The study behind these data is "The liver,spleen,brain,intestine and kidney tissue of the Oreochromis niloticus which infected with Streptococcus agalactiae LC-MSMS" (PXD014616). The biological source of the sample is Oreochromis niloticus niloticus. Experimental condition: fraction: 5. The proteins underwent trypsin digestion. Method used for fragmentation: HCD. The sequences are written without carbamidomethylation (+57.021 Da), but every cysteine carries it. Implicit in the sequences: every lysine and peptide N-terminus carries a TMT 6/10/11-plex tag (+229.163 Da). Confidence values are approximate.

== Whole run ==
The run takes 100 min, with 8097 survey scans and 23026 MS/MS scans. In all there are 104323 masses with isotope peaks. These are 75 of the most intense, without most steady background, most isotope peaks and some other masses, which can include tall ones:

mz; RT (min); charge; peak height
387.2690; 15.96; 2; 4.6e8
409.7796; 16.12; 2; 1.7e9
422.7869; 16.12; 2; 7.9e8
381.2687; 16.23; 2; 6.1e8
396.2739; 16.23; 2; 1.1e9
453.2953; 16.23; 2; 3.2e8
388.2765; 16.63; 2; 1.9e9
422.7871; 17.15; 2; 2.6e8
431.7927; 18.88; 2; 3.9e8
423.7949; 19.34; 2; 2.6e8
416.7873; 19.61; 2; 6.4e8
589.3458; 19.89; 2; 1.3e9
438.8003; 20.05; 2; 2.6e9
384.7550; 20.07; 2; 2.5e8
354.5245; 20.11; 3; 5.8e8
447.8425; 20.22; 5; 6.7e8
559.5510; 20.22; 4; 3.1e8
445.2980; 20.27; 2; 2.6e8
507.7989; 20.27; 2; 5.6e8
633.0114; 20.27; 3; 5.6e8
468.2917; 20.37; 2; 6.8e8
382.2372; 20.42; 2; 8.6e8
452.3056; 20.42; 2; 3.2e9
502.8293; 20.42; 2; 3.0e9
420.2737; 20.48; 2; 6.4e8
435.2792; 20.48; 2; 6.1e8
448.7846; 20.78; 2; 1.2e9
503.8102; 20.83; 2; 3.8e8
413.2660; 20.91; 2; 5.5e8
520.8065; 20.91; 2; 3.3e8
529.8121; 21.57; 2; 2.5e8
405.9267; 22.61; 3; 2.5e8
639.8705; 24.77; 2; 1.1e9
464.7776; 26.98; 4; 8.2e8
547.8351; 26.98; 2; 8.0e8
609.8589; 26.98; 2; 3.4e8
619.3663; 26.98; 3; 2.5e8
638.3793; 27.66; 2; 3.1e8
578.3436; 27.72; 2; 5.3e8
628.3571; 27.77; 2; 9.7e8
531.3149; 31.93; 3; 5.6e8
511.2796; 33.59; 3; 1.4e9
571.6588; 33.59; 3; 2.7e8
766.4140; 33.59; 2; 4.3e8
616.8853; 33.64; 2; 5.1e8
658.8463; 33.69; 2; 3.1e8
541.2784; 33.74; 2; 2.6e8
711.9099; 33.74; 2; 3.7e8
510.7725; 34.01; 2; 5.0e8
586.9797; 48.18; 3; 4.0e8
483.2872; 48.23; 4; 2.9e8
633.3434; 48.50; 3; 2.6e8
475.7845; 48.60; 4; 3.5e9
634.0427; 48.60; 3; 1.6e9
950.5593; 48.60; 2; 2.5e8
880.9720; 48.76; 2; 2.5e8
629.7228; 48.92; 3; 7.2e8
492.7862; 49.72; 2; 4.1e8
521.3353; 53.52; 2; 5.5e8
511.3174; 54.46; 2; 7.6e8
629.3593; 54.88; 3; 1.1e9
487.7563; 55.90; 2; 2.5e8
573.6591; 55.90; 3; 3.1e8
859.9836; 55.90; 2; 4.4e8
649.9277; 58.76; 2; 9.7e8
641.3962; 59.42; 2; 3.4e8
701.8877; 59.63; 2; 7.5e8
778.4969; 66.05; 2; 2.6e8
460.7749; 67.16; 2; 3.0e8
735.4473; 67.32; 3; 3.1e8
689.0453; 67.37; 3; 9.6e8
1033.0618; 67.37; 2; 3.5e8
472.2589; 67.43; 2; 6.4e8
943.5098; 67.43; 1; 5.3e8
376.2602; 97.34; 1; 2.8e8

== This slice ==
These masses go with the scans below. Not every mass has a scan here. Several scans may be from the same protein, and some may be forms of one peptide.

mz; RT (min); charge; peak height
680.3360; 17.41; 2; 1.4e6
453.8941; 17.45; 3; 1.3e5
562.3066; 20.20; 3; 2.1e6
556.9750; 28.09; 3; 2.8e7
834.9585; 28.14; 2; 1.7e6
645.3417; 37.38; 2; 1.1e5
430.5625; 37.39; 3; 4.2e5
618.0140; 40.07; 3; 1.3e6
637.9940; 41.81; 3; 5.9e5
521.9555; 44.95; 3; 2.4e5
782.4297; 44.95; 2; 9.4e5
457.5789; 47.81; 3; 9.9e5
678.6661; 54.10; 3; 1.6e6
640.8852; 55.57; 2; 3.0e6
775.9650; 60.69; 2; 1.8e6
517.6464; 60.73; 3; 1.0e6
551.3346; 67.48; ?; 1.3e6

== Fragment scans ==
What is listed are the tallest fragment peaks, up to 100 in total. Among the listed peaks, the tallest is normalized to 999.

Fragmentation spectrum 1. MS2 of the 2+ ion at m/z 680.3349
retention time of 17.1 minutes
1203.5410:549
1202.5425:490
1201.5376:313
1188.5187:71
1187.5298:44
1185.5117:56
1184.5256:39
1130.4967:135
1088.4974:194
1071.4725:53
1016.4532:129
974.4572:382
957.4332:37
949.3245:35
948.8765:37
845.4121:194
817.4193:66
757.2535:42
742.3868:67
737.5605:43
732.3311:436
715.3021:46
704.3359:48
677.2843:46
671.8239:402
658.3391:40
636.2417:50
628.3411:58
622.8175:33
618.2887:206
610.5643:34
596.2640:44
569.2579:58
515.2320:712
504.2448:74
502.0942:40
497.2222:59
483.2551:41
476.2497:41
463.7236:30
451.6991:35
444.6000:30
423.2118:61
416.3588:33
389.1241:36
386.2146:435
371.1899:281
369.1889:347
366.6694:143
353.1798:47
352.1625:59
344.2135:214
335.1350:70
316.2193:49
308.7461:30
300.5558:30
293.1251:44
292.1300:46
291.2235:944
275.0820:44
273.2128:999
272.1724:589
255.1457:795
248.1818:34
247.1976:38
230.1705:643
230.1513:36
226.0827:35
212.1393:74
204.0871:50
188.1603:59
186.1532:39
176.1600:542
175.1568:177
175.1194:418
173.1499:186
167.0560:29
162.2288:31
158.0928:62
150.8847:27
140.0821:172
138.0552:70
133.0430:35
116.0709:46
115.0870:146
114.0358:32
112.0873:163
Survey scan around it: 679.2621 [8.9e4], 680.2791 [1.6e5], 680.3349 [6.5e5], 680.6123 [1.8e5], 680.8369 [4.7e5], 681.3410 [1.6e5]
Potential peptides: {"NCNNIENPR": 0.99}
Fragment assignments:
112.0873,imm R-17
133.0430,imm C(cam)
158.0928,y1-17
175.1194,y1
230.1705,intact tag
255.1457,y2-17
272.1724,y2
316.2193,a1
344.2135,b1
369.1889,y3-17
386.2146,y3
389.1241,internal CNN
476.2497,a2
504.2448,b2
618.2887,b3
628.3411,y5
671.8239,p-17^2
704.3359,a4
715.3021,b4-17
732.3311,b4
742.3868,y6
817.4193,a5
845.4121,b5
957.4332,b6-17
974.4572,b6
1016.4532,y8
1071.4725,b7-17
1088.4974,b7

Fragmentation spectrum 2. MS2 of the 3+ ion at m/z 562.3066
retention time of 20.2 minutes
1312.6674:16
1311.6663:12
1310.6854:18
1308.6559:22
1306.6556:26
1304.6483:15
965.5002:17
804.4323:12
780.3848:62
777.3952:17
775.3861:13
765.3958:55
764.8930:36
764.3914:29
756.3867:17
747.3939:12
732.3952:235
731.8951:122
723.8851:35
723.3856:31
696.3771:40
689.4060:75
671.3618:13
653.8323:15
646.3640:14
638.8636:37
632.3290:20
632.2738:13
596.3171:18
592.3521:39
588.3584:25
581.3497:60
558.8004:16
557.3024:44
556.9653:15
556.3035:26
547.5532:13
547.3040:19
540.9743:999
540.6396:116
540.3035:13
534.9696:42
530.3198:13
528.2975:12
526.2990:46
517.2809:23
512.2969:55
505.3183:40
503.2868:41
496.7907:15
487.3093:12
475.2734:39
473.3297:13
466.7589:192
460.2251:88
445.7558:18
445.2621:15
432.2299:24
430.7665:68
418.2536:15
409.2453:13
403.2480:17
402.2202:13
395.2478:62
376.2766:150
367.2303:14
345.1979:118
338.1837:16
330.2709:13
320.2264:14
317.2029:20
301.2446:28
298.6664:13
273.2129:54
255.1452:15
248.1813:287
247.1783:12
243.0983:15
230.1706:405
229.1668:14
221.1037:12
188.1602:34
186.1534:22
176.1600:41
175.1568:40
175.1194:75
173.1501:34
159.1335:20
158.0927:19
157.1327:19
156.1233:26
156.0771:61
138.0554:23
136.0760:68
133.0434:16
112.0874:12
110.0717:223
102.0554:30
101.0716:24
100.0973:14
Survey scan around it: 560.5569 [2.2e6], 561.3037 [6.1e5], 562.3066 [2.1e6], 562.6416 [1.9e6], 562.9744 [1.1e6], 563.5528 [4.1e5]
Potential peptides: {"DDKDTM(ox)EK": 0.90}
Fragment assignments:
102.0554,imm E
230.1706,intact tag
317.2029,a1
345.1979,b1
376.2766,y1
409.2453,b3^2
432.2299,a2
460.2251,b2
466.7589,b4^2
487.3093,y2-18
505.3183,y2
517.2809,b5^2
540.9743,p-64^3
556.3035,p-18^3
588.3584,y3-64
689.4060,y4-64
804.4323,y5-64

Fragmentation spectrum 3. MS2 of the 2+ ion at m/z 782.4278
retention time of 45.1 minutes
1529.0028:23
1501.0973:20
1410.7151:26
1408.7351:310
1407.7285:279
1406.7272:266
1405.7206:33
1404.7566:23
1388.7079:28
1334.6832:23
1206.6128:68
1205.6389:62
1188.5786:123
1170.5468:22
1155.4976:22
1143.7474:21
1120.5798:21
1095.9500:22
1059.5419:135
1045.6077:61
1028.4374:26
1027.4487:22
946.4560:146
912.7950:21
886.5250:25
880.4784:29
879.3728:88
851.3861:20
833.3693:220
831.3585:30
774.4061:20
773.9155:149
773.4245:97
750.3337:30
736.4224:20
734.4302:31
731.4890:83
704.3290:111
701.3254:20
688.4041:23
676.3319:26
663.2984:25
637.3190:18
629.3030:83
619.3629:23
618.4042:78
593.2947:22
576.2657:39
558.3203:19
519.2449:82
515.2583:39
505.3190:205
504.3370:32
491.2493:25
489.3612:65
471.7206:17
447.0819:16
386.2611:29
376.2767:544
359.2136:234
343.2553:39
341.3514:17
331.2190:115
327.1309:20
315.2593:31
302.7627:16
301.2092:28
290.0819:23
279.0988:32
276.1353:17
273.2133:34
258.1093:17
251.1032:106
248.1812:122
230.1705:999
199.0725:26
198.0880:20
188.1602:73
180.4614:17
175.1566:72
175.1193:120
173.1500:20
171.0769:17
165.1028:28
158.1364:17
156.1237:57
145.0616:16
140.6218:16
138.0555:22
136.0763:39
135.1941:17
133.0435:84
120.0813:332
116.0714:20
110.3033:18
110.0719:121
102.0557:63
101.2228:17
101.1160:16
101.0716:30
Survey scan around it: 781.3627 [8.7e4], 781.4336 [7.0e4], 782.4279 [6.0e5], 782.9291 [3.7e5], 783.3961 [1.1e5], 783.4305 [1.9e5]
Potential peptides: {"ECGQELIEK": 0.99}
Fragment assignments:
101.0716,imm Q
102.0557,imm E
133.0435,imm C(cam)
230.1705,intact tag
331.2190,a1
359.2136,b1
376.2767,y1
491.2493,a2
505.3190,y2
519.2449,b2
576.2657,b3
618.4042,y3
676.3319,a4
704.3290,b4
731.4890,y4
773.4245,p-18^2
773.9155,p-17^2
833.3693,b5
946.4560,b6
1045.6077,y7
1059.5419,b7
1188.5786,b8
1205.6389,y8

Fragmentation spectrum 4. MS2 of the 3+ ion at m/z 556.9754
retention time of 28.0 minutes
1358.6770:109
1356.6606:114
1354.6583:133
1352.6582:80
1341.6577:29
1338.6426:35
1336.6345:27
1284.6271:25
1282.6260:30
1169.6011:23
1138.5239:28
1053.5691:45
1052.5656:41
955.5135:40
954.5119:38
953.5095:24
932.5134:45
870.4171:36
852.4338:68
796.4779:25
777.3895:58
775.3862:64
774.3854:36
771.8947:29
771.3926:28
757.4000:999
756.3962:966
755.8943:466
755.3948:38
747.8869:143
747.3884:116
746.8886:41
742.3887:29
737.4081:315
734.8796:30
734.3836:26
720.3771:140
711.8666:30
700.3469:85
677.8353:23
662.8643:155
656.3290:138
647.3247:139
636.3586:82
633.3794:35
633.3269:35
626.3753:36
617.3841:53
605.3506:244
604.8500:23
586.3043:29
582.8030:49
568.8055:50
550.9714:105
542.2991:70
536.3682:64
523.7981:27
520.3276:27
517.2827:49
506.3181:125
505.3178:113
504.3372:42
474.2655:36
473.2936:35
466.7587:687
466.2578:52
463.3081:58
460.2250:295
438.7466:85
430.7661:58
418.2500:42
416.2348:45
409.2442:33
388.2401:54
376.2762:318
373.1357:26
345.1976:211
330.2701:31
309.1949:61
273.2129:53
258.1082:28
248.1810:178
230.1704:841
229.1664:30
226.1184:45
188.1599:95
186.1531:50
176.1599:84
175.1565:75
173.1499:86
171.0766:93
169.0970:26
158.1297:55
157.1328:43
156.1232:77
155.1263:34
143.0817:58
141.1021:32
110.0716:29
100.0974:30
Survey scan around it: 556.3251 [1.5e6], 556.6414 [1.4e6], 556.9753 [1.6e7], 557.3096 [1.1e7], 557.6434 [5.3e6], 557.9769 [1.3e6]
Against scan 2, the neutral mass is about 15.99 Da lighter. Recurring here: that scan's b1, b2, b3^2, b4^2, b5^2, y1 and y2.
Potential peptides: {"DDKDTMEK": 0.99}
Fragment assignments:
230.1704,intact tag
345.1976,b1
376.2762,y1
409.2442,b3^2
460.2250,b2
466.7587,b4^2
505.3178,y2
517.2827,b5^2
550.9714,p-18^3
582.8030,b6^2
605.3506,y6^2
636.3586,y3
647.3247,b7^2
662.8643,y7^2
720.3771,y4-17
737.4081,y4
852.4338,y5
932.5134,b4

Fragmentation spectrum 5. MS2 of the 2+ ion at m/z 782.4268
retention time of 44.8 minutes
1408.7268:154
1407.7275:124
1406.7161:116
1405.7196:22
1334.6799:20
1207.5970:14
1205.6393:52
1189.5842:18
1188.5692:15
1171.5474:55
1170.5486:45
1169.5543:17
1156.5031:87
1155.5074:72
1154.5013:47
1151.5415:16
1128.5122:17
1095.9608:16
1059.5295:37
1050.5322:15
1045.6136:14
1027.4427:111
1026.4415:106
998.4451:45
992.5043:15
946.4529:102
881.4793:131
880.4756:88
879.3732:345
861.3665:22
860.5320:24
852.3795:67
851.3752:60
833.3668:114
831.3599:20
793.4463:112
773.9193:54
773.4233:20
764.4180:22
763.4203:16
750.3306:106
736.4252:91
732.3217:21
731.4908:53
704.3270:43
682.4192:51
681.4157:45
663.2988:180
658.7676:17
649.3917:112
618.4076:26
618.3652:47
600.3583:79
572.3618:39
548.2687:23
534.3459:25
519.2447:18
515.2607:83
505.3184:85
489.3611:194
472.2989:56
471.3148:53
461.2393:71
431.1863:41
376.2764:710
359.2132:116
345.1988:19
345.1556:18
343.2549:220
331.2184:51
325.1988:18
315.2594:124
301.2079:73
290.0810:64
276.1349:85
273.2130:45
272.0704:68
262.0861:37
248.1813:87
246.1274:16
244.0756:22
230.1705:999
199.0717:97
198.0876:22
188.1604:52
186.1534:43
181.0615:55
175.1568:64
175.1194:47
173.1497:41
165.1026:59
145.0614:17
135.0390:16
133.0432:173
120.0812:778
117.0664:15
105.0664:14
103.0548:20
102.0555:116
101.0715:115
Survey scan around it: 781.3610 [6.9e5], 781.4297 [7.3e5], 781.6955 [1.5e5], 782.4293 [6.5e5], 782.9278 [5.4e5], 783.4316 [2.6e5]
The same precursor as scan 3 and at about the same time. Recurring here: scan 3's b7, b8, y1, y2, y3, y4, y7 and y8.
Potential peptides: {"ECGQELIEK": 0.99}
Fragment assignments:
101.0715,imm Q
102.0555,imm E
133.0432,imm C(cam)
230.1705,intact tag
331.2184,a1
359.2132,b1
376.2764,y1
505.3184,y2
519.2447,b2
548.2687,a3
618.4076,y3
704.3270,b4
731.4908,y4
773.4233,p-18^2
773.9193,p-17^2
833.3668,b5
860.5320,y5
946.4529,b6
1045.6136,y7
1059.5295,b7
1171.5474,b8-17
1188.5692,b8
1205.6393,y8

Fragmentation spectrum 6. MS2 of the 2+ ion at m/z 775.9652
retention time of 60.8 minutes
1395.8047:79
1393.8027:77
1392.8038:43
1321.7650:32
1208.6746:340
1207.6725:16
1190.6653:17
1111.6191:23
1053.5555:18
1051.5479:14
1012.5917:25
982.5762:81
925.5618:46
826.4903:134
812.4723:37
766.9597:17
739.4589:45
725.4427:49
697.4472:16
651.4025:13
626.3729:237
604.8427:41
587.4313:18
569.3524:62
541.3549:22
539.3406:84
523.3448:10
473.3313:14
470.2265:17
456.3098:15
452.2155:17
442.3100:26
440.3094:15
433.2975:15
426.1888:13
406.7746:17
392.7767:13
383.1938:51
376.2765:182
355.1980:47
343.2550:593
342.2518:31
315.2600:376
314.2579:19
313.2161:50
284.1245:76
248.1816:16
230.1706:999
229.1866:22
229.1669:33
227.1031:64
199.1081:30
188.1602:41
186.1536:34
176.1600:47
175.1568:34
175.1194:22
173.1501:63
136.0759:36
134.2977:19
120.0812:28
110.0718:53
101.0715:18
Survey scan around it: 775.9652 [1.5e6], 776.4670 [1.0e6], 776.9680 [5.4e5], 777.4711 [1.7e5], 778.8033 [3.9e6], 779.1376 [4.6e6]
Potential peptides: {"LPEGVSISYK": 0.99}
Fragment assignments:
136.0759,imm Y
199.1081,internal PE-28
227.1031,internal PE
230.1706,intact tag
284.1245,internal PEG
315.2600,a1
343.2550,b1
376.2765,y1
383.1938,internal PEGV
440.3094,b2
470.2265,internal PEGVS
539.3406,y2
541.3549,a3
569.3524,b3
604.8427,y9^2
626.3729,b4
697.4472,a5
725.4427,b5
739.4589,y4
766.9597,p-18^2
812.4723,b6
826.4903,y5
925.5618,b7
982.5762,y7
1012.5917,b8
1111.6191,y8
1190.6653,y9-18
1208.6746,y9

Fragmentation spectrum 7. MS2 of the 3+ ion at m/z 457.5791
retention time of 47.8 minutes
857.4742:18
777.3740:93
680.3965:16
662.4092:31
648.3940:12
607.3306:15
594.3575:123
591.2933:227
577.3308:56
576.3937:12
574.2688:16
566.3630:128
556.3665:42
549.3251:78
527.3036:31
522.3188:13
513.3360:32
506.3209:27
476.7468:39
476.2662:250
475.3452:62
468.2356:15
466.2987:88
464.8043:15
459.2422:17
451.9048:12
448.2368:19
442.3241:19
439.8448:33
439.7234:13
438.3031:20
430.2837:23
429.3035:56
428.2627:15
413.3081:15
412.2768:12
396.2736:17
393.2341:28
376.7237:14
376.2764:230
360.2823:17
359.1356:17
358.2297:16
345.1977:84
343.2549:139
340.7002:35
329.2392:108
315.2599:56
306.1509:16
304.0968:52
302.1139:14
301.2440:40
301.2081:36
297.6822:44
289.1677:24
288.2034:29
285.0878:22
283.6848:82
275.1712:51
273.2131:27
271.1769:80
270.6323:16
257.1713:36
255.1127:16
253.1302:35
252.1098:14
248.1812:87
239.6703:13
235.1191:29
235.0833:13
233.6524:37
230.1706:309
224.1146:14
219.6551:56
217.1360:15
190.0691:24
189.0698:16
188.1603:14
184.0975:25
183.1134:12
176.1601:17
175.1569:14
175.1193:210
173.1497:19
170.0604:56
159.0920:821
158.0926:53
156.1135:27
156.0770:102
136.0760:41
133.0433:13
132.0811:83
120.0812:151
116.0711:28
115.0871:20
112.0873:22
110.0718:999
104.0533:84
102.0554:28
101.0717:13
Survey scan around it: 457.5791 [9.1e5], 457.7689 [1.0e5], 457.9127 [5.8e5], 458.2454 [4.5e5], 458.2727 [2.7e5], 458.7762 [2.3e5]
Potential peptides: {"INHWDGMIR": 0.99}
Fragment assignments:
104.0533,imm M
110.0718,imm H
112.0873,imm R-17
158.0926,y1-17
159.0920,imm W
175.1193,y1
189.0698,internal GM
224.1146,internal NH-28
230.1706,intact tag
252.1098,internal NH
271.1769,y2-17
288.2034,y2
289.1677,b3-17^2
297.6822,b3^2
302.1139,internal WD
304.0968,internal DGM
315.2599,a1
343.2549,b1
359.1356,internal WDG
429.3035,a2
439.7234,b5-17^2
448.2368,b5^2
451.9048,p-17^3
459.2422,y4-17
468.2356,b6-17^2
476.2662,y4
476.7468,b6^2
566.3630,a3
574.2688,y5-17
577.3308,b3-17
591.2933,y5
594.3575,b3
777.3740,y6

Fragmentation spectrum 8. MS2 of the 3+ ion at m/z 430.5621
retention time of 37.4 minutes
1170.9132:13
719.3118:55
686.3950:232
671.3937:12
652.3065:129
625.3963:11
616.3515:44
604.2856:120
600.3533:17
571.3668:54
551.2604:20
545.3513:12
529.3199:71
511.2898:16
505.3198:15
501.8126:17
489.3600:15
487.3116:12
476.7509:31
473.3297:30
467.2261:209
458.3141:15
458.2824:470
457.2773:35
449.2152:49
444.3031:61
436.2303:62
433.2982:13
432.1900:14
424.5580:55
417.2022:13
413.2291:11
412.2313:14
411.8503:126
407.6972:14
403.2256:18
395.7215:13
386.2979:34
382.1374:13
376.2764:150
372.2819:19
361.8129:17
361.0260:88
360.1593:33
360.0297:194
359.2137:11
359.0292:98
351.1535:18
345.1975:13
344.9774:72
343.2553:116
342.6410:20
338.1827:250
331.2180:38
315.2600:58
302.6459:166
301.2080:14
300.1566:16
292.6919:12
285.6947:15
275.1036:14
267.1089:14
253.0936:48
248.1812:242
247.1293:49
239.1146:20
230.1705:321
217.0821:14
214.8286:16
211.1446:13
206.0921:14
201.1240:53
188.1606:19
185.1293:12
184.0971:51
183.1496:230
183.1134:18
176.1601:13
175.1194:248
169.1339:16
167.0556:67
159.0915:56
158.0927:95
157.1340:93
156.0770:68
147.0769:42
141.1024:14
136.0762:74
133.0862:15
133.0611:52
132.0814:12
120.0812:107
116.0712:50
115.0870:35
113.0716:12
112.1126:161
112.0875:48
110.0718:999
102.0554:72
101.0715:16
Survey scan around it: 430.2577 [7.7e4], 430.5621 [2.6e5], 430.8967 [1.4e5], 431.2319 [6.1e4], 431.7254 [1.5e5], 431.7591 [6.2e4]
Potential peptides: {"IDIDHEYR": 0.99}
Fragment assignments:
102.0554,imm E
110.0718,imm H
112.0875,imm R-17
136.0762,imm Y
158.0927,y1-17
175.1194,y1
230.1705,intact tag
239.1146,internal HE-28
253.0936,internal DH
267.1089,internal HE
302.6459,y4^2
315.2600,a1
338.1827,y2
343.2553,b1
351.1535,y5-18^2
360.1593,y5^2
382.1374,internal DHE
403.2256,b5-18^2
407.6972,y6-18^2
412.2313,b5^2
424.5580,p-18^3
449.2152,y3-18
458.2824,b2
467.2261,y3
476.7509,b6^2
571.3668,b3
604.2856,y4
686.3950,b4
719.3118,y5

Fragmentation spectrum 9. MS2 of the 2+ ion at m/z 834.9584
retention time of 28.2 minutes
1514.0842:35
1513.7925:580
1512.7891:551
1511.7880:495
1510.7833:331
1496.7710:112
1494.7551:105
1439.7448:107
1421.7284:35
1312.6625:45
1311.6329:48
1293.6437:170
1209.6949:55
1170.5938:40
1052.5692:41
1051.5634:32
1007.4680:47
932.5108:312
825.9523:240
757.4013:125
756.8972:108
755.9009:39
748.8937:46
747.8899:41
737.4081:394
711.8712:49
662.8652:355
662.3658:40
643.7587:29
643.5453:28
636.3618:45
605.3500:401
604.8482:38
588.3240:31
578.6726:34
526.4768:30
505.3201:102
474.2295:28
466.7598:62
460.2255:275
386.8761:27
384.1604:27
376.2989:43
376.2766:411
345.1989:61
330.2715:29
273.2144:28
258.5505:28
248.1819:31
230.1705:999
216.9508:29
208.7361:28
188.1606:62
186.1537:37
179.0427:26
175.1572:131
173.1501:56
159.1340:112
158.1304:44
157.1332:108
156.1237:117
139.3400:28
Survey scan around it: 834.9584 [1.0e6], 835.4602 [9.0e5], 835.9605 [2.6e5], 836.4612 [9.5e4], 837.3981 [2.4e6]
The same neutral mass as scan 4, in a different charge state and at about the same time. The peaks in common include scan 4's b4, b4^2, y1, y2, y3, y4, y6^2 and y7^2.
Potential peptides: {"DDKDTMEK": 0.98}
Fragment assignments:
230.1705,intact tag
345.1989,b1
376.2766,y1
460.2255,b2
466.7598,b4^2
505.3201,y2
588.3240,internal DKD
605.3500,y6^2
636.3618,y3
662.8652,y7^2
737.4081,y4
825.9523,p-18^2
932.5108,b4
1209.6949,y6
1293.6437,b7

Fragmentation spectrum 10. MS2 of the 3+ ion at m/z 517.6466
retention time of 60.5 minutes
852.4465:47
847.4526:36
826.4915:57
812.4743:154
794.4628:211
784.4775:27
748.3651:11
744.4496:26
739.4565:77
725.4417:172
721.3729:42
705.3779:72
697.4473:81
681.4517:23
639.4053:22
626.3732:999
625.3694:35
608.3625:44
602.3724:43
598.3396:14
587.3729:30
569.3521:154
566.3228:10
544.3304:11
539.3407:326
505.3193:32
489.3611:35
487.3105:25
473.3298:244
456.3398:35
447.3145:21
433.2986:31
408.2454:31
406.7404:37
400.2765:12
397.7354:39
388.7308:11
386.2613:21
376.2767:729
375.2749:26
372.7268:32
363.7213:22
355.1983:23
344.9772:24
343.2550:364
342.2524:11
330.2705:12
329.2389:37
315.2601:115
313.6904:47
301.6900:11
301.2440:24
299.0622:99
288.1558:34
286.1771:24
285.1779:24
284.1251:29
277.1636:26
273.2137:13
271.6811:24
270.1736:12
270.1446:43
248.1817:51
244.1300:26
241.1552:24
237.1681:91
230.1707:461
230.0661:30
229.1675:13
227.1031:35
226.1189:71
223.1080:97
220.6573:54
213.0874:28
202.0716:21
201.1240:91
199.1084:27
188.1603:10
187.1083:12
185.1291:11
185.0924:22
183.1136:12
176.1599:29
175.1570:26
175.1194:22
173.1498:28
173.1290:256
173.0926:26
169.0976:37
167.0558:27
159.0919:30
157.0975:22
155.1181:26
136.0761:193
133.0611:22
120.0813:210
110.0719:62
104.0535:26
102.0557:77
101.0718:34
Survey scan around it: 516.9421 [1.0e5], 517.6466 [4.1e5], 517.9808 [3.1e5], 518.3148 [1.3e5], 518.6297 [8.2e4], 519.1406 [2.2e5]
The same neutral mass as scan 6, in a different charge state and at about the same time. Recurring here: scan 6's b3, b4, b5, b6, y1, y2, y4 and y5.
Potential peptides: {"LPEGVSISYK": 0.99}
Fragment assignments:
102.0557,imm E
136.0761,imm Y
157.0975,internal GV
169.0976,internal VS-18
173.1290,internal SI-28
183.1136,internal SI-18
187.1083,internal VS
199.1084,internal PE-28
201.1240,internal SI
226.1189,internal GVS-18
227.1031,internal PE
230.1707,intact tag
244.1300,internal GVS
270.1446,internal SIS-18
270.1736,y2^2
284.1251,internal PEG
288.1558,internal SIS
313.6904,y3^2
315.2601,a1
343.2550,b1
376.2767,y1
539.3407,y2
569.3521,b3
608.3625,b4-18
626.3732,b4
697.4473,a5
725.4417,b5
739.4565,y4
784.4775,a6
794.4628,b6-18
812.4743,b6
826.4915,y5

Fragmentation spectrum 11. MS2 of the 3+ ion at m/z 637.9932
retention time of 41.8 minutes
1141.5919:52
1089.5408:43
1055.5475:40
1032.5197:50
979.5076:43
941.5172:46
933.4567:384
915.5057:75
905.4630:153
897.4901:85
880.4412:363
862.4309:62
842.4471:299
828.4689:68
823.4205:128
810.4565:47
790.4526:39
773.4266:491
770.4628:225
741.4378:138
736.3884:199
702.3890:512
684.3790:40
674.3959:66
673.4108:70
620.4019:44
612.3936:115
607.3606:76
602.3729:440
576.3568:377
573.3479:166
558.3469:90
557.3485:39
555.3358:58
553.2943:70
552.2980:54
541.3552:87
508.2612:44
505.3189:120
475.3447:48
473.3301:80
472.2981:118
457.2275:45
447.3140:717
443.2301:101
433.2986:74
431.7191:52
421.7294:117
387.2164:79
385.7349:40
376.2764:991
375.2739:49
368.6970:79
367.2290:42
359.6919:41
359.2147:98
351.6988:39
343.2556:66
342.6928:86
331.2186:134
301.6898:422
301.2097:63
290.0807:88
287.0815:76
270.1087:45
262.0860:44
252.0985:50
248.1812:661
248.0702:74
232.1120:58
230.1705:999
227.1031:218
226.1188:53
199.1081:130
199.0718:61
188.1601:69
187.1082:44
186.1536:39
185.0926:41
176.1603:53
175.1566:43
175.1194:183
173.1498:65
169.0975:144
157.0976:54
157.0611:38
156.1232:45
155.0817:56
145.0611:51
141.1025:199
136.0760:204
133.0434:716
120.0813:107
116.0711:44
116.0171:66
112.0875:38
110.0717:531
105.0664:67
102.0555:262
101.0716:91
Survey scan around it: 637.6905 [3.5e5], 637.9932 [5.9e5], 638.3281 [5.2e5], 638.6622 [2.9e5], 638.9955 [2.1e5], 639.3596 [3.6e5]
Potential peptides: {"EITEACVGSCEAK": 0.99}
Fragment assignments:
102.0555,imm E
133.0434,imm C(cam)
230.1705,intact tag
331.2186,a1
359.2147,b1
359.6919,y4-18^2
368.6970,y4^2
376.2764,y1
431.7191,y6-18^2
447.3140,y2
472.2981,b2
555.3358,b3-18
558.3469,y3-18
573.3479,b3
576.3568,y3
674.3959,a4
684.3790,b4-18
702.3890,b4
736.3884,y4
773.4266,b5
823.4205,y5
862.4309,y6-18
880.4412,y6
905.4630,a6
933.4567,b6
979.5076,y7
1032.5197,b7
1089.5408,b8

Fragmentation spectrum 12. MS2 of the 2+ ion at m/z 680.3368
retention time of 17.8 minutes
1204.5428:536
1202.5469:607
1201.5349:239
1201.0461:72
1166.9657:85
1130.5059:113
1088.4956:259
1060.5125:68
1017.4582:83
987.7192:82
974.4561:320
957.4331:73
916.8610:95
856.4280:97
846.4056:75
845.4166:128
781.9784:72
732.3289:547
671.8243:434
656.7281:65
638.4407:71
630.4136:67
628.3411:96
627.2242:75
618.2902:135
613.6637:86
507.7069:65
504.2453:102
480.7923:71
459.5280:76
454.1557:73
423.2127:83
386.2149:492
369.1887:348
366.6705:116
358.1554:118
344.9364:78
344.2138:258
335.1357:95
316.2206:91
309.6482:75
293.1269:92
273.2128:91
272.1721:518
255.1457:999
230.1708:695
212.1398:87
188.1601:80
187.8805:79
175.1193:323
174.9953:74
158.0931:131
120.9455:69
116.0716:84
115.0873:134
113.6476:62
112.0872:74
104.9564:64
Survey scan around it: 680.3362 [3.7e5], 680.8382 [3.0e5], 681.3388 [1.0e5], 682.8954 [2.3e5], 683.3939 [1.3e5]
Same precursor as scan 1. The peaks in common include that scan's b4, b5, b6, b7, y1, y2, y3 and y5.
Potential peptides: {"NCNNIENPR": 0.99}
Fragment assignments:
112.0872,imm R-17
158.0931,y1-17
175.1193,y1
230.1708,intact tag
255.1457,y2-17
272.1721,y2
316.2206,a1
344.2138,b1
369.1887,y3-17
386.2149,y3
504.2453,b2
618.2902,b3
628.3411,y5
671.8243,p-17^2
732.3289,b4
845.4166,b5
856.4280,y7
957.4331,b6-17
974.4561,b6
1060.5125,a7
1088.4956,b7

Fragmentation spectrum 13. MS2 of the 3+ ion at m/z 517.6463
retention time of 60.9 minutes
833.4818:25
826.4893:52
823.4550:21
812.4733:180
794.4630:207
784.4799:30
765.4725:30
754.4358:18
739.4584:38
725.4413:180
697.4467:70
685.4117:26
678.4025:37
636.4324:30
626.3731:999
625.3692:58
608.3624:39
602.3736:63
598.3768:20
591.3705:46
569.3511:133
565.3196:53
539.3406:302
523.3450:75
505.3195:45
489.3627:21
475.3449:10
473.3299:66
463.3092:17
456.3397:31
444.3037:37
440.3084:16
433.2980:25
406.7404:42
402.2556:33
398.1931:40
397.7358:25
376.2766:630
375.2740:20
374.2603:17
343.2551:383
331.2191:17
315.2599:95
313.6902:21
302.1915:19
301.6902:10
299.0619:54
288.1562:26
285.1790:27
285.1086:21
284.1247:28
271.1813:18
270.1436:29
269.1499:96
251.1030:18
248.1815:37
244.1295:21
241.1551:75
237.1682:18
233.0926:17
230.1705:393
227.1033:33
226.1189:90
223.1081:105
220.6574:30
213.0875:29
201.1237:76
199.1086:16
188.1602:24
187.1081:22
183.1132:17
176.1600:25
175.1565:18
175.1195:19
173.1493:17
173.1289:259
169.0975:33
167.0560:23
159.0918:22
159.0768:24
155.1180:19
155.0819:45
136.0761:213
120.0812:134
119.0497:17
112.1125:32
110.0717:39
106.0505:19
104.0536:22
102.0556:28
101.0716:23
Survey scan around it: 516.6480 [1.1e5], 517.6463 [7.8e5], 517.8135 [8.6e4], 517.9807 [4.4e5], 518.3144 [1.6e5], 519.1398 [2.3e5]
Same precursor as scan 10 and at about the same time. Recurring here: that scan's b4, b5, b6, y1, y2, y3^2, y4 and y5.
Potential peptides: {"LPEGVSISYK": 0.99}
Fragment assignments:
102.0556,imm E
136.0761,imm Y
169.0975,internal VS-18
173.1289,internal SI-28
183.1132,internal SI-18
187.1081,internal VS
199.1086,internal PE-28
201.1237,internal SI
223.1081,internal SY-28
226.1189,internal GVS-18
227.1033,internal PE
230.1705,intact tag
233.0926,internal SY-18
244.1295,internal GVS
251.1030,internal SY
270.1436,internal SIS-18
284.1247,internal PEG
288.1562,internal SIS
313.6902,y3^2
315.2599,a1
343.2551,b1
376.2766,y1
440.3084,b2
539.3406,y2
569.3511,b3
598.3768,a4
608.3624,b4-18
626.3731,b4
697.4467,a5
725.4413,b5
739.4584,y4
784.4799,a6
794.4630,b6-18
812.4733,b6
826.4893,y5

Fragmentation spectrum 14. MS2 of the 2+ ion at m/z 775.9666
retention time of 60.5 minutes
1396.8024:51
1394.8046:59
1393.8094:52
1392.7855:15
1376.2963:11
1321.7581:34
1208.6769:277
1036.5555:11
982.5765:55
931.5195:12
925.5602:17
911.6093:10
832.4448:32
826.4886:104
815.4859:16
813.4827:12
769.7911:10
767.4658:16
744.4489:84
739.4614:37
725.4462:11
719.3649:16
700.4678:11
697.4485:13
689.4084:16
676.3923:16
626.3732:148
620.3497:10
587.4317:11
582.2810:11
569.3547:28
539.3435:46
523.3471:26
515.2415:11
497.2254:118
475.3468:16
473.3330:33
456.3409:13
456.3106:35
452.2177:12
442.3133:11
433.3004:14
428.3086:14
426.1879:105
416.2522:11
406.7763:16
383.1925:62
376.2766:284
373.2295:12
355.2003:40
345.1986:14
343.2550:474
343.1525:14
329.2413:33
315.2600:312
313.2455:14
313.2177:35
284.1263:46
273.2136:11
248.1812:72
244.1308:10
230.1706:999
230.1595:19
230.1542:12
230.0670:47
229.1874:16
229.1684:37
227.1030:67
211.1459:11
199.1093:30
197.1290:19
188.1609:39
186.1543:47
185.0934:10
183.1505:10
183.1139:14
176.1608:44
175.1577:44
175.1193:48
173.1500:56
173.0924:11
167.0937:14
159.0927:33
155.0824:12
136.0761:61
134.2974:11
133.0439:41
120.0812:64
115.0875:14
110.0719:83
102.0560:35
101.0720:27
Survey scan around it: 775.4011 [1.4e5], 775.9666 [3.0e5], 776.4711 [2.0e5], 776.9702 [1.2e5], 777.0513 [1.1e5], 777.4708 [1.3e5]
Same neutral mass as scan 10, at another charge and at about the same time. Recurring here: that scan's b1, b3, b4, b5, y1, y2, y4 and y5.
Potential peptides: {"LPEGVSISYK": 0.99}
Fragment assignments:
102.0560,imm E
136.0761,imm Y
230.1706,intact tag
244.1308,internal GVS
284.1263,internal PEG
315.2600,a1
343.2550,b1
376.2766,y1
383.1925,internal PEGV
539.3435,y2
569.3547,b3
626.3732,b4
697.4485,a5
725.4462,b5
739.4614,y4
826.4886,y5
925.5602,b7
982.5765,y7
1208.6769,y9

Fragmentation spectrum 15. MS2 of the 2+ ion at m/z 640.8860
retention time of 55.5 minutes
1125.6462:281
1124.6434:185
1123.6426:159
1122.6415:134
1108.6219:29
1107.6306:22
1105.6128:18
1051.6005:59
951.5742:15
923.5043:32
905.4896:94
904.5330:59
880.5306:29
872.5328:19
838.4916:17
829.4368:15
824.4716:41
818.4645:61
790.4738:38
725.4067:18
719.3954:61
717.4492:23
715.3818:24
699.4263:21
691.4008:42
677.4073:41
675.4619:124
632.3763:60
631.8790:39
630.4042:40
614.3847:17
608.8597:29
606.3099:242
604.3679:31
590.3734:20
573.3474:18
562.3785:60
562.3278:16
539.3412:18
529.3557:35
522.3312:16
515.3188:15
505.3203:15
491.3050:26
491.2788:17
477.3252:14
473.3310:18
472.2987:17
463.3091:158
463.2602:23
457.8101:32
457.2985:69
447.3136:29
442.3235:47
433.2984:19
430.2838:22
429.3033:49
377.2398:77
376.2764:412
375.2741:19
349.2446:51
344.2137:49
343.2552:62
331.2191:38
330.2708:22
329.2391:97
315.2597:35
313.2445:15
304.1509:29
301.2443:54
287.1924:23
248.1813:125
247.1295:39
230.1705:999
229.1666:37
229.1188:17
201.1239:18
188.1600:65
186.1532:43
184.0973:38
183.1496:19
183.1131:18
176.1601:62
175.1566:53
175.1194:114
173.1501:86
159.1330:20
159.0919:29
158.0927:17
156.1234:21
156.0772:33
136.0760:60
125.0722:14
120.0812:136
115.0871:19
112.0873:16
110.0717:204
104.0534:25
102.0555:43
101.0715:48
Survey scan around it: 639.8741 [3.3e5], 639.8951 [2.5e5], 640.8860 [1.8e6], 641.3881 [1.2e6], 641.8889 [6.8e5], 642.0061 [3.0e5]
Potential peptides: {"FNDLVSK": 0.65}
Fragment assignments:
120.0812,imm F
230.1705,intact tag
349.2446,a1
376.2764,y1
377.2398,b1
463.3091,y2
491.2788,b2
562.3785,y3
606.3099,b3
631.8790,p-18^2
632.3763,p-17^2
675.4619,y4
691.4008,a4
719.3954,b4
790.4738,a5
818.4645,b5
904.5330,y6
905.4896,b6

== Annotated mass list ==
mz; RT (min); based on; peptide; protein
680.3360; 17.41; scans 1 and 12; NCNNIENPR; ITGB1
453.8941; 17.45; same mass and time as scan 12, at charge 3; NCNNIENPR; ITGB1
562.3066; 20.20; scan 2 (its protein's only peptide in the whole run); DDKDTM(ox)EK; RAC1 (rests on one peptide)
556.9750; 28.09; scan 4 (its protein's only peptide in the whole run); DDKDTMEK; RAC1 (rests on one peptide)
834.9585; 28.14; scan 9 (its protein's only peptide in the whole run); DDKDTMEK; RAC1 (rests on one peptide)
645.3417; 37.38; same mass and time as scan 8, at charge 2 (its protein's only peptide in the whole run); IDIDHEYR; myo6a (rests on one peptide)
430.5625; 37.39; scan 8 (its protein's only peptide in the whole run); IDIDHEYR; myo6a (rests on one peptide)
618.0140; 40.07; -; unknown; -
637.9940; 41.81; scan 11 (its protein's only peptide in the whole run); EITEACVGSCEAK; TAF6 (rests on one peptide)
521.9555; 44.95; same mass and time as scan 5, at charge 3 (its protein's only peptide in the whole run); ECGQELIEK; GRK6 (rests on one peptide)
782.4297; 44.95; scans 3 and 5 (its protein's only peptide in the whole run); ECGQELIEK; GRK6 (rests on one peptide)
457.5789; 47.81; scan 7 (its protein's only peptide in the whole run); INHWDGMIR; TBCD (rests on one peptide)
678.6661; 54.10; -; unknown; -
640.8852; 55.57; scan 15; FNDLVSK (uncertain); ITGB1, if the peptide is right
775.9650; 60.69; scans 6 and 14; LPEGVSISYK; ITGB1
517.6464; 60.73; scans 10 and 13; LPEGVSISYK; ITGB1
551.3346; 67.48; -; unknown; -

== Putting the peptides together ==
- Scans 1, 6, 10, 12, 13 and 14: 2 peptides of Integrin beta (ITGB1, A0A669CHS0). These scans cover residues 82-90 and 396-405 of its 807 residues. Scan 15 may belong here too.